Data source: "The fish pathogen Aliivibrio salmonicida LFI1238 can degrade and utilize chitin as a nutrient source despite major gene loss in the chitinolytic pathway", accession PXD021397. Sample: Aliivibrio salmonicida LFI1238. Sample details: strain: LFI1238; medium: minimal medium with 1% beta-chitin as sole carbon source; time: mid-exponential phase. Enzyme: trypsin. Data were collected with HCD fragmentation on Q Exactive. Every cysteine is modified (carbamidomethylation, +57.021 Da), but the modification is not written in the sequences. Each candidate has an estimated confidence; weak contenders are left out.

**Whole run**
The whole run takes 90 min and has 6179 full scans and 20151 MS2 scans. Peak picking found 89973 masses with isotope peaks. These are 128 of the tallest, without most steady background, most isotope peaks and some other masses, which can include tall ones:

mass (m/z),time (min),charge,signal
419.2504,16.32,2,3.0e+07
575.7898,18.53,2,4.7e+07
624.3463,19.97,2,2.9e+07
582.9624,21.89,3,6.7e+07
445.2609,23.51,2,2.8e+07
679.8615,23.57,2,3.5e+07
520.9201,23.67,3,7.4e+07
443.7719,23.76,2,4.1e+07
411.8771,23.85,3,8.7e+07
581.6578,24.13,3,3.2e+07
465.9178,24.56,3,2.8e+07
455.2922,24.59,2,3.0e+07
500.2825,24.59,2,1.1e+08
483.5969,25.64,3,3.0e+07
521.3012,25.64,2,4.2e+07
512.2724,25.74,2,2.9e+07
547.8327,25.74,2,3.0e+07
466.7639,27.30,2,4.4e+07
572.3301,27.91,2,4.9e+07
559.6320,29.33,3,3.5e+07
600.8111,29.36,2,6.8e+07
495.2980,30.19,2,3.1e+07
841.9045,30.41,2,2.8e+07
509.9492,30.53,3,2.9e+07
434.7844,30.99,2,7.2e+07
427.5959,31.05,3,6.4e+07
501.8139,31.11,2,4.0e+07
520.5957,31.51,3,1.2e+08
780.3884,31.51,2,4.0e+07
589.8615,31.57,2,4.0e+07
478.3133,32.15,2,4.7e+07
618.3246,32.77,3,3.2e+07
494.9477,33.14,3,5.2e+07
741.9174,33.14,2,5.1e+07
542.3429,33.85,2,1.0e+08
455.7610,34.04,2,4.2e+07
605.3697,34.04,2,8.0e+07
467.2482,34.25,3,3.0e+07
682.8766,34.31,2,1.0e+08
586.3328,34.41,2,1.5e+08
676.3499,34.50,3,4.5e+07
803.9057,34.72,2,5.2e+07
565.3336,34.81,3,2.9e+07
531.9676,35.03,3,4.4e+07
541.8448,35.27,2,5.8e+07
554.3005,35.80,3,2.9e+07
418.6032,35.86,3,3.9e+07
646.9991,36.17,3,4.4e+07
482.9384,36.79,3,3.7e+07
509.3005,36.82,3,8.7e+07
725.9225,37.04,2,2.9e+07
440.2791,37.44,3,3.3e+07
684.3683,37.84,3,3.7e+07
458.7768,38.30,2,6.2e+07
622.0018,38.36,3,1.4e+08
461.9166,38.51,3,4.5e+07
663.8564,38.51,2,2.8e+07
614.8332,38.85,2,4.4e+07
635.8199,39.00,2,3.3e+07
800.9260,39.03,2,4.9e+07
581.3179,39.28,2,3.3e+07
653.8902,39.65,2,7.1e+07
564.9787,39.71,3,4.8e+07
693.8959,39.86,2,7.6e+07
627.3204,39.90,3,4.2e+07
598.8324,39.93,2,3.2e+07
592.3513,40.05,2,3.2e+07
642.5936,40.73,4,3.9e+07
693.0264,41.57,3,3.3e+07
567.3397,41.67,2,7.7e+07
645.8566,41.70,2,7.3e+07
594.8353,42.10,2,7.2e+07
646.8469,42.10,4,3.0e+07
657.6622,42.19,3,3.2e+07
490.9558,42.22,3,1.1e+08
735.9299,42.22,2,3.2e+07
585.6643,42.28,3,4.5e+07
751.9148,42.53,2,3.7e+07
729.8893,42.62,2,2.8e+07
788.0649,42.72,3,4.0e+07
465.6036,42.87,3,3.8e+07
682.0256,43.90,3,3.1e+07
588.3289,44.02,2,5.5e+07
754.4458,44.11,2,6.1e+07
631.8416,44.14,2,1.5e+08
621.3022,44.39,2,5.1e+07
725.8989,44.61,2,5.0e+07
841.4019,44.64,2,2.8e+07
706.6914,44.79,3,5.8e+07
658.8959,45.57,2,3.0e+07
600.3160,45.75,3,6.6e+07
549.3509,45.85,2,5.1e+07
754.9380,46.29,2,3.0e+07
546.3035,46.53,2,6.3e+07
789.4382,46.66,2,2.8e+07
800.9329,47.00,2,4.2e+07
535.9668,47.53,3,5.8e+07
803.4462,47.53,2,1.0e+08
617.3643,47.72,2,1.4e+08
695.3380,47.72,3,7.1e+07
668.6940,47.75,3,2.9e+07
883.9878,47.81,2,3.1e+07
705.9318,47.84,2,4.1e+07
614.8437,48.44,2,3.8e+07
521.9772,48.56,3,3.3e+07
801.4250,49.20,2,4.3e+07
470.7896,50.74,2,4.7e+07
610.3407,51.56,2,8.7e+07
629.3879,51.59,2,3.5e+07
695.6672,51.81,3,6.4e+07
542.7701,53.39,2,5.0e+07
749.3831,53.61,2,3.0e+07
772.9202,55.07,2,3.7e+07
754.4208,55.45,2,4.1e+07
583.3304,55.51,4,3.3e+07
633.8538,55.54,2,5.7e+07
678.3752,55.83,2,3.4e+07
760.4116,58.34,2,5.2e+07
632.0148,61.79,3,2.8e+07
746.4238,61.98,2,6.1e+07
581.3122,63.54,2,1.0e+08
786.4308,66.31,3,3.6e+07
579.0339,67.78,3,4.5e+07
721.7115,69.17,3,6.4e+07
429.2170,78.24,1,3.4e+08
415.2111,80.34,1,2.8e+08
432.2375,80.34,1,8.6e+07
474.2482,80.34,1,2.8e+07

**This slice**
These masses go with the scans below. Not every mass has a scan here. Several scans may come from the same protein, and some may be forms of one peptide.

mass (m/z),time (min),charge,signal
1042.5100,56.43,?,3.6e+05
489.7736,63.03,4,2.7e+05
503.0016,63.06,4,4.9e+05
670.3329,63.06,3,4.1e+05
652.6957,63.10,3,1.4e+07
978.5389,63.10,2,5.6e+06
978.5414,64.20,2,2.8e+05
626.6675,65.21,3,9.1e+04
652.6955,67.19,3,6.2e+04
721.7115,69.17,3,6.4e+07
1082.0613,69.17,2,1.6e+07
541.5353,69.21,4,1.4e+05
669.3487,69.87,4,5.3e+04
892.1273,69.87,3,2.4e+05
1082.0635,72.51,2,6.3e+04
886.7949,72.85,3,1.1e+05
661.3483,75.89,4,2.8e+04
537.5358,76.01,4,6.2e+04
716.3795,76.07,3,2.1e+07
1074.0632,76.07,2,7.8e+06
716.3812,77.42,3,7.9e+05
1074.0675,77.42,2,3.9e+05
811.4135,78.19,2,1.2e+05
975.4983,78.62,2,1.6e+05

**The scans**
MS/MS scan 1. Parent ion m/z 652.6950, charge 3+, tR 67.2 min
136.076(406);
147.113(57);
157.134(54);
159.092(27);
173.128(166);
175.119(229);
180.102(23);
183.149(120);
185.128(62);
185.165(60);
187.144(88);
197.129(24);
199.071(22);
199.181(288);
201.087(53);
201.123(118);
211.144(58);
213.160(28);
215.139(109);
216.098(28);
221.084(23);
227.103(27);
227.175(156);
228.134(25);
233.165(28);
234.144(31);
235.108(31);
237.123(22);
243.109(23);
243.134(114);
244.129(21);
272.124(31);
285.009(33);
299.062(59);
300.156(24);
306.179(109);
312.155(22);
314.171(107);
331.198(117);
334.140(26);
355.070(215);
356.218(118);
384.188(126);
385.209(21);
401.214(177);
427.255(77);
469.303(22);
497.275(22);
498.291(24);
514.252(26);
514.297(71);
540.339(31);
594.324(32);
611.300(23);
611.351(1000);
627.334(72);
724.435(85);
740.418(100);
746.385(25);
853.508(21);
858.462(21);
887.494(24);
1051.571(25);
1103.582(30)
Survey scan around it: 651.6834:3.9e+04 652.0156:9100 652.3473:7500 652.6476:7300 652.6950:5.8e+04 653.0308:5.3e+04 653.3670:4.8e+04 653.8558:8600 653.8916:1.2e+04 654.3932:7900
Assignment: IIELAEALDTYIPLPER (0.99)
Ions assigned:
136.076(406) (Imm-Y);
147.113(57) (?);
157.134(54) (int LA-CO);
159.092(27) (?);
173.128(166) (?);
175.119(229) (y(1));
180.102(23) (?);
183.149(120) (int IP-CO);
185.128(62) (int LA);
185.165(60) (?);
187.144(88) (?);
197.129(24) (?);
199.071(22) (?);
199.181(288) (a(2));
201.087(53) (int AE);
201.123(118) (?);
211.144(58) (int IP);
213.160(28) (?);
215.139(109) (int IE-CO);
216.098(28) (?);
221.084(23) (?);
227.103(27) (int PE);
227.175(156) (b(2));
228.134(25) (?);
233.165(28) (?);
234.144(31) (?);
235.108(31) (?);
237.123(22) (?);
243.109(23) (?);
243.134(114) (int IE);
244.129(21) (?);
272.124(31) (int AEA);
285.009(33) (?);
299.062(59) (?);
300.156(24) (int ALD);
306.179(109) (y(5)++);
312.155(22) (?);
314.171(107) (int ELA);
331.198(117) (?);
334.140(26) (?);
355.070(215) (?);
356.218(118) (b(3));
384.188(126) (y(3)-NH3);
385.209(21) (int LAEA);
401.214(177) (y(3));
427.255(77) (int IELA);
469.303(22) (b(4));
497.275(22) (y(4)-NH3);
498.291(24) (?);
514.252(26) (?);
514.297(71) (y(4));
540.339(31) (b(5));
594.324(32) (y(5)-NH3);
611.300(23) (?);
611.351(1000) (y(5));
627.334(72) (?);
724.435(85) (y(6));
740.418(100) (b(7));
746.385(25) (?);
853.508(21) (b(8));
858.462(21) (?);
887.494(24) (y(7));
1051.571(25) (b(10)-H2O);
1103.582(30) (y(9))

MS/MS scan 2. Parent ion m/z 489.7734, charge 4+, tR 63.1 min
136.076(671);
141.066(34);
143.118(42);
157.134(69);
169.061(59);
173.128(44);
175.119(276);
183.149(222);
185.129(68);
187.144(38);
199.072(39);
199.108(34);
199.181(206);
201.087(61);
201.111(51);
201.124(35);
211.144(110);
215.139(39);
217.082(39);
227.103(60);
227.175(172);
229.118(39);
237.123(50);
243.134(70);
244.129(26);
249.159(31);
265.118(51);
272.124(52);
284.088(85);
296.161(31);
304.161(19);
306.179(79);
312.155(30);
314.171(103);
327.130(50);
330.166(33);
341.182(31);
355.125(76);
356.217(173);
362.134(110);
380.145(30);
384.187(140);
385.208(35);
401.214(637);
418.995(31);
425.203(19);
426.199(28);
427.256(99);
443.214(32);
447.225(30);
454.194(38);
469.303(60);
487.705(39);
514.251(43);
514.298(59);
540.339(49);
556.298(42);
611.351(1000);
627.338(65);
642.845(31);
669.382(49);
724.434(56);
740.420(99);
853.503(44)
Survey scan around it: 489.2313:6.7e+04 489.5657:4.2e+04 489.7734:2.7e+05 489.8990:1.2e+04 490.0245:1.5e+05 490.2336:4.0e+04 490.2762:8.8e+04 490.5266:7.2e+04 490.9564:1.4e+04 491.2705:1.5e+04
Same neutral mass as scan 1, at another charge, but 4 min earlier. The peaks in common include scan 1's b(7), b(8), y(1), y(3), y(4), y(5), y(5)++ and y(6).
Assignment: IIELAEALDTYIPLPER (0.99)
Ions assigned:
136.076(671) (Imm-Y);
141.066(34) (?);
143.118(42) (?);
157.134(69) (int LA-CO);
169.061(59) (?);
173.128(44) (?);
175.119(276) (y(1));
183.149(222) (int IP-CO);
185.129(68) (int LA);
187.144(38) (?);
199.072(39) (int DT-H2O);
199.108(34) (int PE-CO);
199.181(206) (a(2));
201.087(61) (int AE);
201.111(51) (y(3)++);
201.124(35) (int LD-CO);
211.144(110) (int IP);
215.139(39) (int IE-CO);
217.082(39) (int DT);
227.103(60) (int PE);
227.175(172) (b(2));
229.118(39) (int LD);
237.123(50) (int TY-CO);
243.134(70) (int IE);
244.129(26) (?);
249.159(31) (?);
265.118(51) (int TY);
272.124(52) (int AEA);
284.088(85) (?);
296.161(31) (int ELA-H2O);
304.161(19) (y(2));
306.179(79) (y(5)++);
312.155(30) (int LDT-H2O);
314.171(103) (int ELA);
327.130(50) (?);
330.166(33) (int LDT);
341.182(31) (?);
355.125(76) (?);
356.217(173) (b(3));
362.134(110) (int DTY-H2O);
380.145(30) (int DTY);
384.187(140) (y(3)-NH3);
385.208(35) (int LAEA);
401.214(637) (y(3));
418.995(31) (?);
425.203(19) (?);
426.199(28) (?);
427.256(99) (int IELA);
443.214(32) (int ELAE);
447.225(30) (?);
454.194(38) (?);
469.303(60) (b(4));
487.705(39) (?);
514.251(43) (?);
514.298(59) (y(4));
540.339(49) (b(5));
556.298(42) (?);
611.351(1000) (y(5));
627.338(65) (?);
642.845(31) (?);
669.382(49) (b(6));
724.434(56) (y(6));
740.420(99) (b(7));
853.503(44) (b(8))

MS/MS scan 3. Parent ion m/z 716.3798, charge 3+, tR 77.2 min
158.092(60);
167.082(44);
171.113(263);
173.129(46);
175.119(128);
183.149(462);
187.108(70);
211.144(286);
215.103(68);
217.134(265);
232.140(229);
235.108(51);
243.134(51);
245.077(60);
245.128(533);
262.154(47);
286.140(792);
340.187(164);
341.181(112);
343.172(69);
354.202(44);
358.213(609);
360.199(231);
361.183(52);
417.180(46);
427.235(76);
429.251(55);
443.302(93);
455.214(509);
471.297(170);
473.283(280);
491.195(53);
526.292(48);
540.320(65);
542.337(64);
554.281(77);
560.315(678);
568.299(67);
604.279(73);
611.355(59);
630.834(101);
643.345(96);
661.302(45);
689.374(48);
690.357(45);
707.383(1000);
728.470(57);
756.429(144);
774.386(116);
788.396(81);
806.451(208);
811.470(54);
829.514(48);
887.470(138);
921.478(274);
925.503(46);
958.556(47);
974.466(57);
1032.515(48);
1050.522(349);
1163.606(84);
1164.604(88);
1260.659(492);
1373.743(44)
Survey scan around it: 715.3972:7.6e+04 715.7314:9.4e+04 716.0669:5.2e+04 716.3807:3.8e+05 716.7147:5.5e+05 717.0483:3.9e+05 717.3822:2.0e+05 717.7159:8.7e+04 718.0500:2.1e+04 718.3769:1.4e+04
Assignment: AVDMPFLLPIEDVFSIQGR (0.99)
Ions assigned:
158.092(60) (y(1)-NH3);
167.082(44) (?);
171.113(263) (b(2));
173.129(46) (?);
175.119(128) (y(1));
183.149(462) (int LP-CO);
187.108(70) (int VD-CO);
211.144(286) (int LP);
215.103(68) (int VD);
217.134(265) (int PF-CO);
232.140(229) (y(2));
235.108(51) (int FS);
243.134(51) (int IE);
245.077(60) (int ED);
245.128(533) (int PF);
262.154(47) (?);
286.140(792) (b(3));
340.187(164) (int PIE);
341.181(112) (?);
343.172(69) (y(3)-NH3);
354.202(44) (?);
358.213(609) (int PFL);
360.199(231) (y(3));
361.183(52) (?);
417.180(46) (b(4));
427.235(76) (?);
429.251(55) (?);
443.302(93) (?);
455.214(509) (int PIED);
471.297(170) (int PFLL);
473.283(280) (y(4));
491.195(53) (int DMPF);
526.292(48) (?);
540.320(65) (?);
542.337(64) (?);
554.281(77) (int PIEDV);
560.315(678) (y(5));
568.299(67) (?);
604.279(73) (?);
611.355(59) (?);
630.834(101) (y(11)++);
643.345(96) (?);
661.302(45) (b(6));
689.374(48) (y(6)-H2O);
690.357(45) (y(6)-NH3);
707.383(1000) (y(6));
728.470(57) (?);
756.429(144) (?);
774.386(116) (b(7));
788.396(81) (?);
806.451(208) (y(7));
811.470(54) (?);
829.514(48) (?);
887.470(138) (b(8));
921.478(274) (y(8));
925.503(46) (?);
958.556(47) (?);
974.466(57) (?);
1032.515(48) (y(9)-H2O);
1050.522(349) (y(9));
1163.606(84) (y(10));
1164.604(88) (y(10) M+1);
1260.659(492) (y(11));
1373.743(44) (y(12))
Likely co-fragmented peptide: M(ox)PLDPFVTGVIETGLNALLK (3+), giving 728.470 [y(7)]; 829.514 [y(8)]; 958.556 [y(9)]; 974.466 [b(9)]

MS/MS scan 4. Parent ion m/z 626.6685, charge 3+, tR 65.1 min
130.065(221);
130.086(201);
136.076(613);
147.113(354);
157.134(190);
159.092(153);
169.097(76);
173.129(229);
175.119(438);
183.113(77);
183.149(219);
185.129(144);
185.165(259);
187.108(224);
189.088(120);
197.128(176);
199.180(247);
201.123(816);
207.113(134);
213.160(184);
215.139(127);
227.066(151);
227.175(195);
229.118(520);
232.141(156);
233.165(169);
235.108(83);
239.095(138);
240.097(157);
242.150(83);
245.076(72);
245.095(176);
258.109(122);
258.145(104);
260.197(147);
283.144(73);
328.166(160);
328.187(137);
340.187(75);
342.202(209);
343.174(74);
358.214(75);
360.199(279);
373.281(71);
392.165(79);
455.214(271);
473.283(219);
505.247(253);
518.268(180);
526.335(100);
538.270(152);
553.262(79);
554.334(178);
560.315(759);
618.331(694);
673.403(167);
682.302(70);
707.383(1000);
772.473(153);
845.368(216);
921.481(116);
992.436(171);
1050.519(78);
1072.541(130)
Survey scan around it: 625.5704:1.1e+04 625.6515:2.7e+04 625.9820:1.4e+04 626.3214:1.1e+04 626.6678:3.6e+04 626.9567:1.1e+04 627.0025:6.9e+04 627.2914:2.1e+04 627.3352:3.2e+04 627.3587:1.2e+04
Against scan 3, this peptide measures about 269.13 Da lighter. Recurring here: that scan's y(1), y(2), y(3), y(4), y(5), y(6), y(8) and y(9). Shifted by that mass: scan 3's b(6) to 392.165 (b(3) here), b(7) to 505.247 (b(4) here), b(8) to 618.331 (b(5) here).
Assignment: M(ox)PFLLPIEDVFSIQGR (0.98)
Ions assigned:
130.065(221) (?);
130.086(201) (?);
136.076(613) (?);
147.113(354) (?);
157.134(190) (?);
159.092(153) (?);
169.097(76) (?);
173.129(229) (?);
175.119(438) (y(1));
183.113(77) (?);
183.149(219) (?);
185.129(144) (?);
185.165(259) (?);
187.108(224) (?);
189.088(120) (?);
197.128(176) (?);
199.180(247) (?);
201.123(816) (?);
207.113(134) (?);
213.160(184) (?);
215.139(127) (?);
227.066(151) (?);
227.175(195) (?);
229.118(520) (?);
232.141(156) (y(2));
233.165(169) (?);
235.108(83) (?);
239.095(138) (?);
240.097(157) (?);
242.150(83) (?);
245.076(72) (?);
245.095(176) (b(2));
258.109(122) (?);
258.145(104) (?);
260.197(147) (?);
283.144(73) (?);
328.166(160) (b(3)-CH4SO);
328.187(137) (?);
340.187(75) (int PIE);
342.202(209) (?);
343.174(74) (y(3)-NH3);
358.214(75) (int PFL);
360.199(279) (y(3));
373.281(71) (?);
392.165(79) (b(3));
455.214(271) (int PIED);
473.283(219) (y(4));
505.247(253) (b(4));
518.268(180) (?);
526.335(100) (?);
538.270(152) (?);
553.262(79) (?);
554.334(178) (b(5)-CH4SO);
560.315(759) (y(5));
618.331(694) (b(5));
673.403(167) (?);
682.302(70) (?);
707.383(1000) (y(6));
772.473(153) (?);
845.368(216) (?);
921.481(116) (y(8));
992.436(171) (?);
1050.519(78) (y(9));
1072.541(130) (b(9))

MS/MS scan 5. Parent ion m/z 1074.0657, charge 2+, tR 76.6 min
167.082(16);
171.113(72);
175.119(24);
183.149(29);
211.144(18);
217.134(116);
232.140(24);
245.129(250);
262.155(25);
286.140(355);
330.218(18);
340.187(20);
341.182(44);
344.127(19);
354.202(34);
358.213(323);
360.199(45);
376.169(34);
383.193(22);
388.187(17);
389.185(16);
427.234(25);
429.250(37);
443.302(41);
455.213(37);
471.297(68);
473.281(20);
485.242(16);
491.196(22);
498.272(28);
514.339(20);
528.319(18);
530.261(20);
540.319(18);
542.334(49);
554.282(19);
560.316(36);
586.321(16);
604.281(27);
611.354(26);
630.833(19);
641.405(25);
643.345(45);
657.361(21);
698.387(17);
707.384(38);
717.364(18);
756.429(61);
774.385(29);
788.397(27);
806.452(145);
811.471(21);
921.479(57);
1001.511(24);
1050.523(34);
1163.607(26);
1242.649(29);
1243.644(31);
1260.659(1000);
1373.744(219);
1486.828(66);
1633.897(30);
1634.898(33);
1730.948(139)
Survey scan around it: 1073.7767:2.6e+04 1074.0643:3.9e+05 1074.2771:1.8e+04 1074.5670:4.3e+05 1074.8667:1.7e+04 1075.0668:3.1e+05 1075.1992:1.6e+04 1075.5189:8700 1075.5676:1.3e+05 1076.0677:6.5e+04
Same neutral mass as scan 3, at another charge. The peaks in common include that scan's y(6), y(7), y(8), y(9), y(10), y(11), y(11)++ and y(12).
Assignment: AVDMPFLLPIEDVFSIQGR (0.99)
Ions assigned:
167.082(16) (?);
171.113(72) (b(2));
175.119(24) (y(1));
183.149(29) (int LP-CO);
211.144(18) (int LP);
217.134(116) (int PF-CO);
232.140(24) (y(2));
245.129(250) (int PF);
262.155(25) (?);
286.140(355) (b(3));
330.218(18) (?);
340.187(20) (int PIE);
341.182(44) (?);
344.127(19) (int DMP);
354.202(34) (?);
358.213(323) (int PFL);
360.199(45) (y(3));
376.169(34) (int MPF);
383.193(22) (?);
388.187(17) (?);
389.185(16) (?);
427.234(25) (?);
429.250(37) (?);
443.302(41) (?);
455.213(37) (int PIED);
471.297(68) (int PFLL);
473.281(20) (y(4));
485.242(16) (?);
491.196(22) (int DMPF);
498.272(28) (?);
514.339(20) (?);
528.319(18) (?);
530.261(20) (?);
540.319(18) (?);
542.334(49) (?);
554.282(19) (int PIEDV);
560.316(36) (y(5));
586.321(16) (?);
604.281(27) (?);
611.354(26) (?);
630.833(19) (y(11)++);
641.405(25) (?);
643.345(45) (?);
657.361(21) (?);
698.387(17) (?);
707.384(38) (y(6));
717.364(18) (?);
756.429(61) (?);
774.385(29) (b(7));
788.397(27) (?);
806.452(145) (y(7));
811.471(21) (?);
921.479(57) (y(8));
1001.511(24) (?);
1050.523(34) (y(9));
1163.607(26) (y(10));
1242.649(29) (y(11)-H2O);
1243.644(31) (y(11)-NH3);
1260.659(1000) (y(11));
1373.744(219) (y(12));
1486.828(66) (y(13));
1633.897(30) (y(14));
1634.898(33) (y(14) M+1);
1730.948(139) (y(15))

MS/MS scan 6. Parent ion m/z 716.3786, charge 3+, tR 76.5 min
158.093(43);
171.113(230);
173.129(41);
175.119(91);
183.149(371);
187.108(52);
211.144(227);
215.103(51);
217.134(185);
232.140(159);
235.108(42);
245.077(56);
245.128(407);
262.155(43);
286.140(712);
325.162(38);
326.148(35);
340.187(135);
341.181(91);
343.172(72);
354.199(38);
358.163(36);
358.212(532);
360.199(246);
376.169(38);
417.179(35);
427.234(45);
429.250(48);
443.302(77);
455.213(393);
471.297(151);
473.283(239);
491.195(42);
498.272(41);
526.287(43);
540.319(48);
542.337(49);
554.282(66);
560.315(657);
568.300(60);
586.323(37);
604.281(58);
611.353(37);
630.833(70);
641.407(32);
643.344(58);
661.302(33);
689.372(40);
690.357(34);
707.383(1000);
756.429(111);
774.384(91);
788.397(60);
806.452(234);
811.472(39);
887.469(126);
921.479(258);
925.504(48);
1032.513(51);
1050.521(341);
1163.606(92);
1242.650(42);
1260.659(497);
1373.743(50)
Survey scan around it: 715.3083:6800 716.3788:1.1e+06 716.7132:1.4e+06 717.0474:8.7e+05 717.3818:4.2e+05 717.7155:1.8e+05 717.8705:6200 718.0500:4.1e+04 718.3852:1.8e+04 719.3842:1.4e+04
Same neutral mass as scan 5, at another charge and at about the same time. Shared peaks include scan 5's y(6), y(7), y(8), y(9), y(10), y(11), y(11)++ and y(12).
Assignment: AVDMPFLLPIEDVFSIQGR (0.99)
Ions assigned:
158.093(43) (y(1)-NH3);
171.113(230) (b(2));
173.129(41) (?);
175.119(91) (y(1));
183.149(371) (int LP-CO);
187.108(52) (int VD-CO);
211.144(227) (int LP);
215.103(51) (int VD);
217.134(185) (int PF-CO);
232.140(159) (y(2));
235.108(42) (int FS);
245.077(56) (int ED);
245.128(407) (int PF);
262.155(43) (?);
286.140(712) (b(3));
325.162(38) (?);
326.148(35) (?);
340.187(135) (int PIE);
341.181(91) (?);
343.172(72) (y(3)-NH3);
354.199(38) (y(6)++);
358.163(36) (int IED);
358.212(532) (int PFL);
360.199(246) (y(3));
376.169(38) (int MPF);
417.179(35) (b(4));
427.234(45) (?);
429.250(48) (?);
443.302(77) (?);
455.213(393) (int PIED);
471.297(151) (int PFLL);
473.283(239) (y(4));
491.195(42) (int DMPF);
498.272(41) (?);
526.287(43) (?);
540.319(48) (?);
542.337(49) (?);
554.282(66) (int PIEDV);
560.315(657) (y(5));
568.300(60) (?);
586.323(37) (?);
604.281(58) (?);
611.353(37) (?);
630.833(70) (y(11)++);
641.407(32) (?);
643.344(58) (?);
661.302(33) (b(6));
689.372(40) (y(6)-H2O);
690.357(34) (y(6)-NH3);
707.383(1000) (y(6));
756.429(111) (?);
774.384(91) (b(7));
788.397(60) (?);
806.452(234) (y(7));
811.472(39) (?);
887.469(126) (b(8));
921.479(258) (y(8));
925.504(48) (?);
1032.513(51) (y(9)-H2O);
1050.521(341) (y(9));
1163.606(92) (y(10));
1242.650(42) (y(11)-H2O);
1260.659(497) (y(11));
1373.743(50) (y(12))

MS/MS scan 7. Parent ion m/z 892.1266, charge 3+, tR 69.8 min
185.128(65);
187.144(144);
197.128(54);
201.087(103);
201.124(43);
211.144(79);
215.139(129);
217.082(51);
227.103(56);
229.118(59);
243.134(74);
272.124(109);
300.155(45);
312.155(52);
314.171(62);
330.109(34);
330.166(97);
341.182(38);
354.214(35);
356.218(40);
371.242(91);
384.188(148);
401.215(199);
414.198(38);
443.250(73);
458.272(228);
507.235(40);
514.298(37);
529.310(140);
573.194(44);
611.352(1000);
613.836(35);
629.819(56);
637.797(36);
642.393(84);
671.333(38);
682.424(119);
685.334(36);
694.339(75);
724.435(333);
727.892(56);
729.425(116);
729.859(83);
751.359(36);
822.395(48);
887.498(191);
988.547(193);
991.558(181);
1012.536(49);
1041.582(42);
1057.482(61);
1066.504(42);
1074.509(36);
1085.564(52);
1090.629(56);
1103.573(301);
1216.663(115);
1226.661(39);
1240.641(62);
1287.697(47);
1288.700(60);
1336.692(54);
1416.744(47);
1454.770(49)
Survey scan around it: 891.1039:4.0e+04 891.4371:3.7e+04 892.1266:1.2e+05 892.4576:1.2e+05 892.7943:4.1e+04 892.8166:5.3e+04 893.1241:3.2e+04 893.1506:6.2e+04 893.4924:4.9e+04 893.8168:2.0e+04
Against scan 2, this peptide measures about 718.29 Da heavier. Recurring here: scan 2's y(3), y(4), y(5) and y(6). Moved by the same mass: scan 2's b(3) to 1074.509 (b(8) here).
Assignment: QW(diox)EDKIIELAEALDTYIPLPER (0.90)
Ions assigned:
185.128(65) (int LA);
187.144(144) (?);
197.128(54) (?);
201.087(103) (int AE);
201.124(43) (int LD-CO);
211.144(79) (int IP);
215.139(129) (int IE-CO);
217.082(51) (int DT);
227.103(56) (int PE);
229.118(59) (int LD);
243.134(74) (int IE);
272.124(109) (int AEA);
300.155(45) (int ALD);
312.155(52) (int LDT-H2O);
314.171(62) (int ELA);
330.109(34) (b(2)-NH3);
330.166(97) (int LDT);
341.182(38) (?);
354.214(35) (?);
356.218(40) (int IIE);
371.242(91) (?);
384.188(148) (y(3)-NH3);
401.215(199) (y(3));
414.198(38) (?);
443.250(73) (?);
458.272(228) (?);
507.235(40) (?);
514.298(37) (y(4));
529.310(140) (?);
573.194(44) (b(4)-H2O);
611.352(1000) (y(5));
613.836(35) (?);
629.819(56) (b(10)++);
637.797(36) (?);
642.393(84) (?);
671.333(38) (?);
682.424(119) (?);
685.334(36) (b(11)-H2O++);
694.339(75) (b(11)++);
724.435(333) (y(6));
727.892(56) (?);
729.425(116) (?);
729.859(83) (b(12)++);
751.359(36) (?);
822.395(48) (?);
887.498(191) (y(7));
988.547(193) (y(8));
991.558(181) (?);
1012.536(49) (?);
1041.582(42) (?);
1057.482(61) (b(8)-NH3);
1066.504(42) (?);
1074.509(36) (b(8));
1085.564(52) (y(9)-H2O);
1090.629(56) (?);
1103.573(301) (y(9));
1216.663(115) (y(10));
1226.661(39) (?);
1240.641(62) (?);
1287.697(47) (y(11));
1288.700(60) (y(11) M+1);
1336.692(54) (?);
1416.744(47) (y(12));
1454.770(49) (?)

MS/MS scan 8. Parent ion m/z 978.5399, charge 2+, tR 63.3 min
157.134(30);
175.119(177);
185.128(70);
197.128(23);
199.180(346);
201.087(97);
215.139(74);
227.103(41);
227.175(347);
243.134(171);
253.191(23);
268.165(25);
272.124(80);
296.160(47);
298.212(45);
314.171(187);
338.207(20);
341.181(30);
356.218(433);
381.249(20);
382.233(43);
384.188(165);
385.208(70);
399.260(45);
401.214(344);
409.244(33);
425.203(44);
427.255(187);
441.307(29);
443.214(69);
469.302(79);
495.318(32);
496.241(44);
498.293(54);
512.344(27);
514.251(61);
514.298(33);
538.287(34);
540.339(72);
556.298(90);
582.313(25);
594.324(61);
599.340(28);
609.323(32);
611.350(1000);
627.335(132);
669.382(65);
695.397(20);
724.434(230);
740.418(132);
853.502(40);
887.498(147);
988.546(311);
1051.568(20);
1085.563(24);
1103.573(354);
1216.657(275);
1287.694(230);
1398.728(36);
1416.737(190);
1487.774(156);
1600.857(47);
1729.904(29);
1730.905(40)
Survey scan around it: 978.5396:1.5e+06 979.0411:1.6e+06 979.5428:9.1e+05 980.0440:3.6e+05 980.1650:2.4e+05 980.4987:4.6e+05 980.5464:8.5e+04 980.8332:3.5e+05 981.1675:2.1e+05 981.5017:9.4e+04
Same neutral mass as scan 2, in a different charge state and at about the same time. Recurring here: scan 2's b(6), b(7), b(8), y(1), y(3), y(4), y(5) and y(6).
Assignment: IIELAEALDTYIPLPER (0.99)
Ions assigned:
157.134(30) (int LA-CO);
175.119(177) (y(1));
185.128(70) (int LA);
197.128(23) (?);
199.180(346) (a(2));
201.087(97) (int AE);
215.139(74) (int IE-CO);
227.103(41) (int PE);
227.175(347) (b(2));
243.134(171) (int IE);
253.191(23) (?);
268.165(25) (?);
272.124(80) (int AEA);
296.160(47) (int ELA-H2O);
298.212(45) (?);
314.171(187) (int ELA);
338.207(20) (b(3)-H2O);
341.181(30) (?);
356.218(433) (b(3));
381.249(20) (?);
382.233(43) (?);
384.188(165) (y(3)-NH3);
385.208(70) (int LAEA);
399.260(45) (?);
401.214(344) (y(3));
409.244(33) (?);
425.203(44) (?);
427.255(187) (int IELA);
441.307(29) (a(4));
443.214(69) (int ELAE);
469.302(79) (b(4));
495.318(32) (?);
496.241(44) (?);
498.293(54) (?);
512.344(27) (a(5));
514.251(61) (?);
514.298(33) (y(4));
538.287(34) (?);
540.339(72) (b(5));
556.298(90) (?);
582.313(25) (?);
594.324(61) (y(5)-NH3);
599.340(28) (?);
609.323(32) (?);
611.350(1000) (y(5));
627.335(132) (?);
669.382(65) (b(6));
695.397(20) (?);
724.434(230) (y(6));
740.418(132) (b(7));
853.502(40) (b(8));
887.498(147) (y(7));
988.546(311) (y(8));
1051.568(20) (b(10)-H2O);
1085.563(24) (y(9)-H2O);
1103.573(354) (y(9));
1216.657(275) (y(10));
1287.694(230) (y(11));
1398.728(36) (y(12)-H2O);
1416.737(190) (y(12));
1487.774(156) (y(13));
1600.857(47) (y(14));
1729.904(29) (y(15));
1730.905(40) (y(15) M+1)

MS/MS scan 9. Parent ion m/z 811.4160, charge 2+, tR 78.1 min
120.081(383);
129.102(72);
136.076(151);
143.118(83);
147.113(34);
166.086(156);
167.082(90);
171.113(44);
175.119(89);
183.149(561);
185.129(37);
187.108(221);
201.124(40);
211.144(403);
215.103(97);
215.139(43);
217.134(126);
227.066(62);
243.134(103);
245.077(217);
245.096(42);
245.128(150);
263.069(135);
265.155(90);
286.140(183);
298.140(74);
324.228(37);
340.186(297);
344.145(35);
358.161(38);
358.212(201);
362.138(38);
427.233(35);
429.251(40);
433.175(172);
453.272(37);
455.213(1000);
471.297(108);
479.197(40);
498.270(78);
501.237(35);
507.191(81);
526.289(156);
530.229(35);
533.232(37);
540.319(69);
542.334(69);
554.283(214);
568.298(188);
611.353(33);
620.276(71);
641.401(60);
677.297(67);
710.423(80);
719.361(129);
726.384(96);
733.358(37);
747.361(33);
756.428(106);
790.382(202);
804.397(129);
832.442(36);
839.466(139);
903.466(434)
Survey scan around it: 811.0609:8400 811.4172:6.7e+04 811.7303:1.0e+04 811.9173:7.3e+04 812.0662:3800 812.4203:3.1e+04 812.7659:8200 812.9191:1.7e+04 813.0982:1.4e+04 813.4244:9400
Assignment: AVDM(ox)PFLLPIEDVF (0.99)
Ions assigned:
120.081(383) (Imm-F);
129.102(72) (?);
136.076(151) (?);
143.118(83) (a(2));
147.113(34) (?);
166.086(156) (y(1));
167.082(90) (?);
171.113(44) (b(2));
175.119(89) (?);
183.149(561) (?);
185.129(37) (?);
187.108(221) (?);
201.124(40) (?);
211.144(403) (?);
215.103(97) (?);
215.139(43) (?);
217.134(126) (?);
227.066(62) (?);
243.134(103) (?);
245.077(217) (?);
245.096(42) (?);
245.128(150) (?);
263.069(135) (?);
265.155(90) (y(2));
286.140(183) (b(3));
298.140(74) (?);
324.228(37) (int LLP);
340.186(297) (int PIE);
344.145(35) (int EDV);
358.161(38) (int IED);
358.212(201) (int PFL);
362.138(38) (int VDM(ox));
427.233(35) (?);
429.251(40) (?);
433.175(172) (b(4));
453.272(37) (int LPIE);
455.213(1000) (int PIED);
471.297(108) (int PFLL);
479.197(40) (?);
498.270(78) (?);
501.237(35) (?);
507.191(81) (int DM(ox)PF);
526.289(156) (?);
530.229(35) (b(5));
533.232(37) (?);
540.319(69) (?);
542.334(69) (?);
554.283(214) (int PIEDV);
568.298(188) (?);
611.353(33) (?);
620.276(71) (?);
641.401(60) (?);
677.297(67) (b(6));
710.423(80) (?);
719.361(129) (y(6));
726.384(96) (b(7)-CH4SO);
733.358(37) (?);
747.361(33) (?);
756.428(106) (?);
790.382(202) (b(7));
804.397(129) (?);
832.442(36) (y(7));
839.466(139) (b(8)-CH4SO);
903.466(434) (b(8))

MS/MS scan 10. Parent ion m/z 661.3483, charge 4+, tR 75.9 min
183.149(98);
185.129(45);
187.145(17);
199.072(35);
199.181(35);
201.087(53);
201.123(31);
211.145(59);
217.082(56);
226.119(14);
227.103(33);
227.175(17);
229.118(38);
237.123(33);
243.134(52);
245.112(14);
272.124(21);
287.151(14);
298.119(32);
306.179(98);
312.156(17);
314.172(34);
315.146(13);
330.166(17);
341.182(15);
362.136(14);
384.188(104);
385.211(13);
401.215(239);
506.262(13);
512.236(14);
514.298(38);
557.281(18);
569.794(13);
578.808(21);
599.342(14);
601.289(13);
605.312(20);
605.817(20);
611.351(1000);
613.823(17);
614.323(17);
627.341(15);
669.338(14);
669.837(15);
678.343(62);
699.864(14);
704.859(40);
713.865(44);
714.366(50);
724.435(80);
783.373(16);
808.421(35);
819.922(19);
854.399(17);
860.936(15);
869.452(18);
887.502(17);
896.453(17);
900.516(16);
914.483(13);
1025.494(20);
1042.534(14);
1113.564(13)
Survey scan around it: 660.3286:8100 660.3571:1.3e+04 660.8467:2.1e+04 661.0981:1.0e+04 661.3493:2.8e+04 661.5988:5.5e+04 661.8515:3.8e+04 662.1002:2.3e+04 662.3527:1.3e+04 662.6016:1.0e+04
Compared with scan 7, the neutral mass is about 31.99 Da lighter. Shared peaks include scan 7's y(3), y(4), y(5), y(6) and y(7). Shifted by that mass, divided by the ion's charge: that scan's b(10)++ to 613.823, b(11)++ to 678.343, b(12)++ to 713.865.
Assignment: QWEDKIIELAEALDTYIPLPER (0.90)
Ions assigned:
183.149(98) (int IP-CO);
185.129(45) (int LA);
187.145(17) (?);
199.072(35) (int DT-H2O);
199.181(35) (int II-CO);
201.087(53) (int AE);
201.123(31) (int LD-CO);
211.145(59) (int IP);
217.082(56) (int DT);
226.119(14) (?);
227.103(33) (int PE);
227.175(17) (int II);
229.118(38) (int LD);
237.123(33) (?);
243.134(52) (int IE);
245.112(14) (?);
272.124(21) (int AEA);
287.151(14) (a(2));
298.119(32) (b(2)-NH3);
306.179(98) (y(5)++);
312.156(17) (int LDT-H2O);
314.172(34) (int ELA);
315.146(13) (b(2));
330.166(17) (int LDT);
341.182(15) (?);
362.136(14) (?);
384.188(104) (y(3)-NH3);
385.211(13) (int LAEA);
401.215(239) (y(3));
506.262(13) (?);
512.236(14) (?);
514.298(38) (y(4));
557.281(18) (?);
569.794(13) (b(9)-NH3++);
578.808(21) (?);
599.342(14) (?);
601.289(13) (?);
605.312(20) (b(10)-NH3++);
605.817(20) (b(10)-NH3++ M+1);
611.351(1000) (y(5));
613.823(17) (b(10)++);
614.323(17) (b(10)++ M+1);
627.341(15) (?);
669.338(14) (b(11)-H2O++);
669.837(15) (b(11)-NH3++);
678.343(62) (b(11)++);
699.864(14) (y(12)-H2O++);
704.859(40) (b(12)-H2O++);
713.865(44) (b(12)++);
714.366(50) (b(12)++ M+1);
724.435(80) (y(6));
783.373(16) (b(6)-NH3);
808.421(35) (?);
819.922(19) (?);
854.399(17) (?);
860.936(15) (?);
869.452(18) (?);
887.502(17) (y(7));
896.453(17) (b(7)-NH3);
900.516(16) (?);
914.483(13) (?);
1025.494(20) (b(8)-NH3);
1042.534(14) (?);
1113.564(13) (?)

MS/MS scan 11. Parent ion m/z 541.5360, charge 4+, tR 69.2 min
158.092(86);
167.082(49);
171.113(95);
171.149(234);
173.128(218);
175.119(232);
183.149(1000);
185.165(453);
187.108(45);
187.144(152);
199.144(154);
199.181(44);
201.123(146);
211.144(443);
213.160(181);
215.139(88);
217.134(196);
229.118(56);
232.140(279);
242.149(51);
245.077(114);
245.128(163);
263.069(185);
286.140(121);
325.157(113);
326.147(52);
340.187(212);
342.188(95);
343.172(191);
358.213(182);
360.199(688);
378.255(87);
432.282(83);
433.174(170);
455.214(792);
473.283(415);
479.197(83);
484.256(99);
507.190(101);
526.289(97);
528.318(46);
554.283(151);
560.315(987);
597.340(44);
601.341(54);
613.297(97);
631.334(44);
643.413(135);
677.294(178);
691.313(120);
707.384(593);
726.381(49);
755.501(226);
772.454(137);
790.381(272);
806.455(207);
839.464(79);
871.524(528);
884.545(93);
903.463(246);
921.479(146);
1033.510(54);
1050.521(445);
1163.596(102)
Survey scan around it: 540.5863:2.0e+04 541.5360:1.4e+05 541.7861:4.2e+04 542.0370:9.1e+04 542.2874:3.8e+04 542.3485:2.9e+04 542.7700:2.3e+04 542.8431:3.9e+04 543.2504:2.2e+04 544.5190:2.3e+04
Against scan 3, the neutral mass is about 16.00 Da heavier. Shared peaks include that scan's y(3), y(4), y(5), y(6), y(7), y(8), y(9) and y(10). Moved by the same mass: that scan's b(4) to 433.174, b(6) to 677.294, b(7) to 790.381, b(8) to 903.463.
Assignment: AVDM(ox)PFLLPIEDVFSIQGR (0.99)
Ions assigned:
158.092(86) (y(1)-NH3);
167.082(49) (?);
171.113(95) (b(2));
171.149(234) (?);
173.128(218) (int SI-CO);
175.119(232) (y(1));
183.149(1000) (int LP-CO);
185.165(453) (?);
187.108(45) (?);
187.144(152) (?);
199.144(154) (?);
199.181(44) (?);
201.123(146) (int SI);
211.144(443) (int LP);
213.160(181) (?);
215.139(88) (?);
217.134(196) (int PF-CO);
229.118(56) (?);
232.140(279) (y(2));
242.149(51) (int IQ);
245.077(114) (int ED);
245.128(163) (int PF);
263.069(185) (int DM(ox));
286.140(121) (b(3));
325.157(113) (?);
326.147(52) (?);
340.187(212) (int PIE);
342.188(95) (y(3)-H2O);
343.172(191) (y(3)-NH3);
358.213(182) (int PFL);
360.199(688) (y(3));
378.255(87) (?);
432.282(83) (?);
433.174(170) (b(4));
455.214(792) (int PIED);
473.283(415) (y(4));
479.197(83) (?);
484.256(99) (?);
507.190(101) (int DM(ox)PF);
526.289(97) (?);
528.318(46) (?);
554.283(151) (int PIEDV);
560.315(987) (y(5));
597.340(44) (?);
601.341(54) (?);
613.297(97) (b(6)-CH4SO);
631.334(44) (?);
643.413(135) (?);
677.294(178) (b(6));
691.313(120) (?);
707.384(593) (y(6));
726.381(49) (b(7)-CH4SO);
755.501(226) (?);
772.454(137) (?);
790.381(272) (b(7));
806.455(207) (y(7));
839.464(79) (b(8)-CH4SO);
871.524(528) (?);
884.545(93) (?);
903.463(246) (b(8));
921.479(146) (y(8));
1033.510(54) (?);
1050.521(445) (y(9));
1163.596(102) (y(10))

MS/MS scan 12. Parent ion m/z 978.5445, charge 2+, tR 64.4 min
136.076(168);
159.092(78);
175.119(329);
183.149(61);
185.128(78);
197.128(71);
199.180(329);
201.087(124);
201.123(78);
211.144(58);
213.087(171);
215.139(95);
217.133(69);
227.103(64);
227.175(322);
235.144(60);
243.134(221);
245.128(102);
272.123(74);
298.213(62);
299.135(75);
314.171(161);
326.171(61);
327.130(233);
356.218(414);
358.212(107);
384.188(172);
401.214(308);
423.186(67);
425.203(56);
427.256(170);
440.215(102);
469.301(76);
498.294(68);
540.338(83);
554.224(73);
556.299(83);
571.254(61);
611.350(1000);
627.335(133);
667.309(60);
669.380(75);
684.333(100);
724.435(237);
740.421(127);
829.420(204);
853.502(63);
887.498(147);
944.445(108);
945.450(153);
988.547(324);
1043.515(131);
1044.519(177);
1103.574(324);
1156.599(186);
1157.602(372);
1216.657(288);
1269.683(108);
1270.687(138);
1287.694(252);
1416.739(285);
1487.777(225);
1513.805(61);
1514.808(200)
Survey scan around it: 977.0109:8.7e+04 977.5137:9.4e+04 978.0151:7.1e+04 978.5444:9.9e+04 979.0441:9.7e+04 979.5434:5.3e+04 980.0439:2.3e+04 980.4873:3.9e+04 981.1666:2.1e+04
The same precursor as scan 8. Recurring here: scan 8's y(6), y(7), y(8), y(9), y(10), y(11), y(12) and y(13).
Assignment: IIELAEALDTYIPLPER (0.90)
Ions assigned:
136.076(168) (Imm-Y);
159.092(78) (?);
175.119(329) (y(1));
183.149(61) (int IP-CO);
185.128(78) (int LA);
197.128(71) (?);
199.180(329) (a(2));
201.087(124) (int AE);
201.123(78) (?);
211.144(58) (int IP);
213.087(171) (?);
215.139(95) (int IE-CO);
217.133(69) (?);
227.103(64) (int PE);
227.175(322) (b(2));
235.144(60) (?);
243.134(221) (int IE);
245.128(102) (?);
272.123(74) (int AEA);
298.213(62) (?);
299.135(75) (?);
314.171(161) (int ELA);
326.171(61) (?);
327.130(233) (?);
356.218(414) (b(3));
358.212(107) (?);
384.188(172) (y(3)-NH3);
401.214(308) (y(3));
423.186(67) (?);
425.203(56) (?);
427.256(170) (int IELA);
440.215(102) (?);
469.301(76) (b(4));
498.294(68) (?);
540.338(83) (b(5));
554.224(73) (?);
556.299(83) (?);
571.254(61) (?);
611.350(1000) (y(5));
627.335(133) (?);
667.309(60) (?);
669.380(75) (b(6));
684.333(100) (?);
724.435(237) (y(6));
740.421(127) (b(7));
829.420(204) (?);
853.502(63) (b(8));
887.498(147) (y(7));
944.445(108) (?);
945.450(153) (?);
988.547(324) (y(8));
1043.515(131) (?);
1044.519(177) (?);
1103.574(324) (y(9));
1156.599(186) (?);
1157.602(372) (?);
1216.657(288) (y(10));
1269.683(108) (y(11)-H2O);
1270.687(138) (y(11)-H2O M+1);
1287.694(252) (y(11));
1416.739(285) (y(12));
1487.777(225) (y(13));
1513.805(61) (?);
1514.808(200) (?)

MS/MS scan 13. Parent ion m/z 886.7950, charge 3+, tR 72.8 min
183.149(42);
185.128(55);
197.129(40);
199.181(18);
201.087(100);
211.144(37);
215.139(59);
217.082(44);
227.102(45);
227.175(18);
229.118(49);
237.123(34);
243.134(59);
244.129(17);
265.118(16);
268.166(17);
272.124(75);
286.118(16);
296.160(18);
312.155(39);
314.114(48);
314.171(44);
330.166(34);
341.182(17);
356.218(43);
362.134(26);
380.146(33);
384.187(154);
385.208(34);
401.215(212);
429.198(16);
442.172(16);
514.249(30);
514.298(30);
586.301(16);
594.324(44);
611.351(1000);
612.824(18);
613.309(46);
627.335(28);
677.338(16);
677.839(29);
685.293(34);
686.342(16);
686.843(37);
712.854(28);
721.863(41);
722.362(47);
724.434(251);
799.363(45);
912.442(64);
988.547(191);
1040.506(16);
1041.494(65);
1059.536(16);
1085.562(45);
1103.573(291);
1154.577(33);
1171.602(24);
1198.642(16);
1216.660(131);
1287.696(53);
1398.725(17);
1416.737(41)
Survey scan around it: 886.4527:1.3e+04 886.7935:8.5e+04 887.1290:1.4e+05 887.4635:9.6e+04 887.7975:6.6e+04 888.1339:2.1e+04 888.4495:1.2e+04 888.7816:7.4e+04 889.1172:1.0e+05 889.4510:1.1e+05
Assignment: QW(ox)EDKIIELAEALDTYIPLPER (0.40); alternatively none of these (0.60)
Ions assigned:
183.149(42) (int IP-CO);
185.128(55) (int LA);
197.129(40) (?);
199.181(18) (int II-CO);
201.087(100) (int AE);
211.144(37) (int IP);
215.139(59) (int IE-CO);
217.082(44) (int DT);
227.102(45) (int PE);
227.175(18) (int II);
229.118(49) (int LD);
237.123(34) (int TY-CO);
243.134(59) (int IE);
244.129(17) (int DK);
265.118(16) (int TY);
268.166(17) (?);
272.124(75) (int AEA);
286.118(16) (?);
296.160(18) (int ELA-H2O);
312.155(39) (int LDT-H2O);
314.114(48) (b(2)-NH3);
314.171(44) (int ELA);
330.166(34) (int LDT);
341.182(17) (?);
356.218(43) (int IIE);
362.134(26) (int DTY-H2O);
380.146(33) (int DTY);
384.187(154) (y(3)-NH3);
385.208(34) (int LAEA);
401.215(212) (y(3));
429.198(16) (int EALD);
442.172(16) (b(3)-H2O);
514.249(30) (?);
514.298(30) (y(4));
586.301(16) (b(9)++);
594.324(44) (y(5)-NH3);
611.351(1000) (y(5));
612.824(18) (?);
613.309(46) (b(10)-NH3++);
627.335(28) (?);
677.338(16) (b(11)-H2O++);
677.839(29) (?);
685.293(34) (b(5)-H2O);
686.342(16) (b(11)++);
686.843(37) (?);
712.854(28) (b(12)-H2O++);
721.863(41) (b(12)++);
722.362(47) (b(12)++ M+1);
724.434(251) (y(6));
799.363(45) (b(6)-NH3);
912.442(64) (b(7)-NH3);
988.547(191) (y(8));
1040.506(16) (b(8)-H2O);
1041.494(65) (b(8)-NH3);
1059.536(16) (?);
1085.562(45) (y(9)-H2O);
1103.573(291) (y(9));
1154.577(33) (b(9)-NH3);
1171.602(24) (b(9));
1198.642(16) (y(10)-H2O);
1216.660(131) (y(10));
1287.696(53) (y(11));
1398.725(17) (y(12)-H2O);
1416.737(41) (y(12))

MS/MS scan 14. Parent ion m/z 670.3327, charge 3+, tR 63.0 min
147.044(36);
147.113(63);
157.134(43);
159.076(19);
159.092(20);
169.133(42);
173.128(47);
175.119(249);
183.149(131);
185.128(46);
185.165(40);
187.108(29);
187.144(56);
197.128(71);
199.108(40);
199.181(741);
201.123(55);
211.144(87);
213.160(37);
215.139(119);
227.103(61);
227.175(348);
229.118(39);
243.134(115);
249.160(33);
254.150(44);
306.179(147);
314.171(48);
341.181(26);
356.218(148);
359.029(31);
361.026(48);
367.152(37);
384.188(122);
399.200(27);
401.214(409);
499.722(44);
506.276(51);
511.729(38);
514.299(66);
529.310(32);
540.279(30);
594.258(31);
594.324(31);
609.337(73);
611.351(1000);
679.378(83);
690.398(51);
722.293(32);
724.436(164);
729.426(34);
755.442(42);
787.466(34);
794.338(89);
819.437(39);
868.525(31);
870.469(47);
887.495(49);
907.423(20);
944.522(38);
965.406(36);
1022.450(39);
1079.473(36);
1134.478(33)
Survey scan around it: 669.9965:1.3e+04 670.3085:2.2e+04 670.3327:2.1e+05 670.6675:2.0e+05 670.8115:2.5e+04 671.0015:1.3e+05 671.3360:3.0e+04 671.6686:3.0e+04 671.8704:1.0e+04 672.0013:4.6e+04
Against scan 12, the neutral mass is about 52.90 Da heavier. Recurring here: that scan's b(2), b(3), y(1), y(3), y(5), y(6) and y(7). Shifted by that mass: scan 12's b(6) to 722.293.
Assignment: IIELAEALDTYIPLPER with an iron(III) ion in place of three protons (+52.911 Da); the site is not settled (0.90)
Ions assigned:
147.044(36) (?);
147.113(63) (?);
157.134(43) (int LA-CO);
159.076(19) (?);
159.092(20) (?);
169.133(42) (?);
173.128(47) (?);
175.119(249) (y(1));
183.149(131) (int IP-CO);
185.128(46) (int LA);
185.165(40) (?);
187.108(29) (?);
187.144(56) (?);
197.128(71) (?);
199.108(40) (int PE-CO);
199.181(741) (a(2));
201.123(55) (int LD-CO);
211.144(87) (int IP);
213.160(37) (?);
215.139(119) (int IE-CO);
227.103(61) (int PE);
227.175(348) (b(2));
229.118(39) (int LD);
243.134(115) (int IE);
249.160(33) (?);
254.150(44) (?);
306.179(147) (y(5)++);
314.171(48) (int ELA);
341.181(26) (?);
356.218(148) (b(3));
359.029(31) (?);
361.026(48) (?);
367.152(37) (?);
384.188(122) (y(3)-NH3);
399.200(27) (?);
401.214(409) (y(3));
499.722(44) (?);
506.276(51) (?);
511.729(38) (?);
514.299(66) (y(4));
529.310(32) (?);
540.279(30) (?);
594.258(31) (?);
594.324(31) (y(5)-NH3);
609.337(73) (?);
611.351(1000) (y(5));
679.378(83) (?);
690.398(51) (?);
722.293(32) (b(6));
724.436(164) (y(6));
729.426(34) (?);
755.442(42) (?);
787.466(34) (?);
794.338(89) (?);
819.437(39) (?);
868.525(31) (?);
870.469(47) (y(7)-NH3);
887.495(49) (y(7));
907.423(20) (?);
944.522(38) (?);
965.406(36) (?);
1022.450(39) (?);
1079.473(36) (?);
1134.478(33) (?)

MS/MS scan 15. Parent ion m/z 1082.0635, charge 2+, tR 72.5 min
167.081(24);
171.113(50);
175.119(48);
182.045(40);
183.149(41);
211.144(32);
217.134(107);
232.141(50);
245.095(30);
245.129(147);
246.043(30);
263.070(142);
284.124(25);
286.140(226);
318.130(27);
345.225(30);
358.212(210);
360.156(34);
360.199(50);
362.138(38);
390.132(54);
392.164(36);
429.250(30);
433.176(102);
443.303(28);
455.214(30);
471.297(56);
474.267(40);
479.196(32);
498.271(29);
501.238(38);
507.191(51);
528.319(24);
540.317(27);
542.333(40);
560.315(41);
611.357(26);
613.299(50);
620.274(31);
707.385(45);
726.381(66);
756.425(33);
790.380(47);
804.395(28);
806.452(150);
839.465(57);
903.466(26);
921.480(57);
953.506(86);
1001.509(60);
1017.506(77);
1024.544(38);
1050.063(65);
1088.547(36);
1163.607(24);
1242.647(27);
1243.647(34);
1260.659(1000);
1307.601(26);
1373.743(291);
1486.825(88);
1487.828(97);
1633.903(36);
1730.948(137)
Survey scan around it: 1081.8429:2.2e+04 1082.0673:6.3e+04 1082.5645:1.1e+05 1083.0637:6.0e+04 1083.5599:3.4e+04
The same neutral mass as scan 11, at another charge, but 3 min later. Recurring here: that scan's y(1), y(2), y(3), y(5), y(6), y(7), y(8) and y(10).
Assignment: AVDM(ox)PFLLPIEDVFSIQGR (0.99)
Ions assigned:
167.081(24) (?);
171.113(50) (b(2));
175.119(48) (y(1));
182.045(40) (?);
183.149(41) (int LP-CO);
211.144(32) (int LP);
217.134(107) (int PF-CO);
232.141(50) (y(2));
245.095(30) (int M(ox)P);
245.129(147) (int PF);
246.043(30) (?);
263.070(142) (int DM(ox));
284.124(25) (?);
286.140(226) (b(3));
318.130(27) (?);
345.225(30) (?);
358.212(210) (int PFL);
360.156(34) (?);
360.199(50) (y(3));
362.138(38) (int VDM(ox));
390.132(54) (?);
392.164(36) (int M(ox)PF);
429.250(30) (?);
433.176(102) (b(4));
443.303(28) (?);
455.214(30) (int PIED);
471.297(56) (int PFLL);
474.267(40) (?);
479.196(32) (?);
498.271(29) (?);
501.238(38) (?);
507.191(51) (int DM(ox)PF);
528.319(24) (?);
540.317(27) (?);
542.333(40) (?);
560.315(41) (y(5));
611.357(26) (?);
613.299(50) (b(6)-CH4SO);
620.274(31) (?);
707.385(45) (y(6));
726.381(66) (b(7)-CH4SO);
756.425(33) (?);
790.380(47) (b(7));
804.395(28) (?);
806.452(150) (y(7));
839.465(57) (b(8)-CH4SO);
903.466(26) (b(8));
921.480(57) (y(8));
953.506(86) (?);
1001.509(60) (?);
1017.506(77) (?);
1024.544(38) (?);
1050.063(65) (prec-CH4SO++);
1088.547(36) (?);
1163.607(24) (y(10));
1242.647(27) (b(11));
1243.647(34) (b(11) M+1);
1260.659(1000) (y(11));
1307.601(26) (?);
1373.743(291) (y(12));
1486.825(88) (y(13));
1487.828(97) (y(13) M+1);
1633.903(36) (y(14));
1730.948(137) (y(15))

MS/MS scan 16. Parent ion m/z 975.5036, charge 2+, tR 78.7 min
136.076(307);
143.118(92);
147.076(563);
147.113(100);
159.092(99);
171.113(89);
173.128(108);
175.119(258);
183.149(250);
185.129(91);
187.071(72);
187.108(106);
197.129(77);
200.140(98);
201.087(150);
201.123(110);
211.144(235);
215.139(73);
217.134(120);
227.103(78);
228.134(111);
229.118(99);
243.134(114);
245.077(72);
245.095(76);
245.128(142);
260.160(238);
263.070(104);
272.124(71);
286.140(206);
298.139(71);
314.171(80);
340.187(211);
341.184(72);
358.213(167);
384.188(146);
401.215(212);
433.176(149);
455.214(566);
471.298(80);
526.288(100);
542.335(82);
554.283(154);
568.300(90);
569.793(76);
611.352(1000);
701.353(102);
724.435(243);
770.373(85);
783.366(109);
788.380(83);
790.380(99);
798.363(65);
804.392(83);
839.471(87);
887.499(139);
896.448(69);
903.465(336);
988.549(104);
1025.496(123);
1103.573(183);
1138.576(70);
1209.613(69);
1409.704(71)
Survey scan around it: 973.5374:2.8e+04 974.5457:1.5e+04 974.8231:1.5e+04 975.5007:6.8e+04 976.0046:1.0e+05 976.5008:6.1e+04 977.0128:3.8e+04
Compared with scan 15, the neutral mass is about 213.12 Da lighter. Shared peaks include that scan's b(2), b(3), b(4), b(7) and b(8). Moved by the same mass: that scan's y(3) to 147.076 (y(1) here).
Assignment: AVDM(ox)PFLLPIEDVFSIQ (0.85); alternatively none of these (0.15)
Ions assigned:
136.076(307) (?);
143.118(92) (a(2));
147.076(563) (y(1));
147.113(100) (?);
159.092(99) (?);
171.113(89) (b(2));
173.128(108) (?);
175.119(258) (?);
183.149(250) (?);
185.129(91) (?);
187.071(72) (?);
187.108(106) (?);
197.129(77) (?);
200.140(98) (?);
201.087(150) (?);
201.123(110) (?);
211.144(235) (?);
215.139(73) (?);
217.134(120) (?);
227.103(78) (?);
228.134(111) (?);
229.118(99) (?);
243.134(114) (y(2)-NH3);
245.077(72) (?);
245.095(76) (?);
245.128(142) (?);
260.160(238) (y(2));
263.070(104) (?);
272.124(71) (?);
286.140(206) (b(3));
298.139(71) (?);
314.171(80) (?);
340.187(211) (?);
341.184(72) (?);
358.213(167) (?);
384.188(146) (?);
401.215(212) (?);
433.176(149) (b(4));
455.214(566) (?);
471.298(80) (?);
526.288(100) (?);
542.335(82) (?);
554.283(154) (?);
568.300(90) (?);
569.793(76) (?);
611.352(1000) (?);
701.353(102) (?);
724.435(243) (?);
770.373(85) (?);
783.366(109) (?);
788.380(83) (?);
790.380(99) (b(7));
798.363(65) (?);
804.392(83) (?);
839.471(87) (b(8)-CH4SO);
887.499(139) (?);
896.448(69) (?);
903.465(336) (b(8));
988.549(104) (?);
1025.496(123) (?);
1103.573(183) (?);
1138.576(70) (?);
1209.613(69) (?);
1409.704(71) (?)

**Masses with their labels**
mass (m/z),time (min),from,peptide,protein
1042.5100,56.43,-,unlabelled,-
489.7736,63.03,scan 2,IIELAEALDTYIPLPER,tuf
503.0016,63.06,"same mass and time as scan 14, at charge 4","IIELAEALDTYIPLPER and an iron(III) ion in place of three protons (+52.911 Da), position not fixed by the fragments",tuf
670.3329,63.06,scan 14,"IIELAEALDTYIPLPER, carrying an iron(III) ion in place of three protons (+52.911 Da) at an undetermined site",tuf
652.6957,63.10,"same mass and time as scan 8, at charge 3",IIELAEALDTYIPLPER,tuf
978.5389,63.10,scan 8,IIELAEALDTYIPLPER,tuf
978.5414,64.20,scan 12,IIELAEALDTYIPLPER,tuf
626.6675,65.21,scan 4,M(ox)PFLLPIEDVFSIQGR,tuf
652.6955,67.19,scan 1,IIELAEALDTYIPLPER,tuf
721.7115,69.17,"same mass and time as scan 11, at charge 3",AVDM(ox)PFLLPIEDVFSIQGR,tuf
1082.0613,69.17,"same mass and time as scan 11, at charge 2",AVDM(ox)PFLLPIEDVFSIQGR,tuf
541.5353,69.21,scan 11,AVDM(ox)PFLLPIEDVFSIQGR,tuf
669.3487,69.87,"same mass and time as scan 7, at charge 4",QW(diox)EDKIIELAEALDTYIPLPER,tuf
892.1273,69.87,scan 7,QW(diox)EDKIIELAEALDTYIPLPER,tuf
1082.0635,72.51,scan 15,AVDM(ox)PFLLPIEDVFSIQGR,tuf
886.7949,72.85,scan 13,QW(ox)EDKIIELAEALDTYIPLPER (only a guess),"tuf, if the peptide is right"
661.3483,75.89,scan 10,QWEDKIIELAEALDTYIPLPER,tuf
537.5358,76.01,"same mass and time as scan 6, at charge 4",AVDMPFLLPIEDVFSIQGR,tuf
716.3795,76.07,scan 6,AVDMPFLLPIEDVFSIQGR,tuf
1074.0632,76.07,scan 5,AVDMPFLLPIEDVFSIQGR,tuf
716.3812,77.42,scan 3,AVDMPFLLPIEDVFSIQGR,tuf
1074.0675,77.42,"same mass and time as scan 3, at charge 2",AVDMPFLLPIEDVFSIQGR,tuf
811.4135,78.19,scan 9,AVDM(ox)PFLLPIEDVF,tuf
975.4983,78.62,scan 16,AVDM(ox)PFLLPIEDVFSIQ,tuf

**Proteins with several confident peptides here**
- Scans 1, 2, 3, 4, 5, 6, 7, 8, 9, 10, 11, 12, 14, 15 and 16: 6 peptides of Elongation factor Tu (tuf, B6ENS0). These scans cover residues 184-224 of its 394 residues. Scan 13 may belong here too.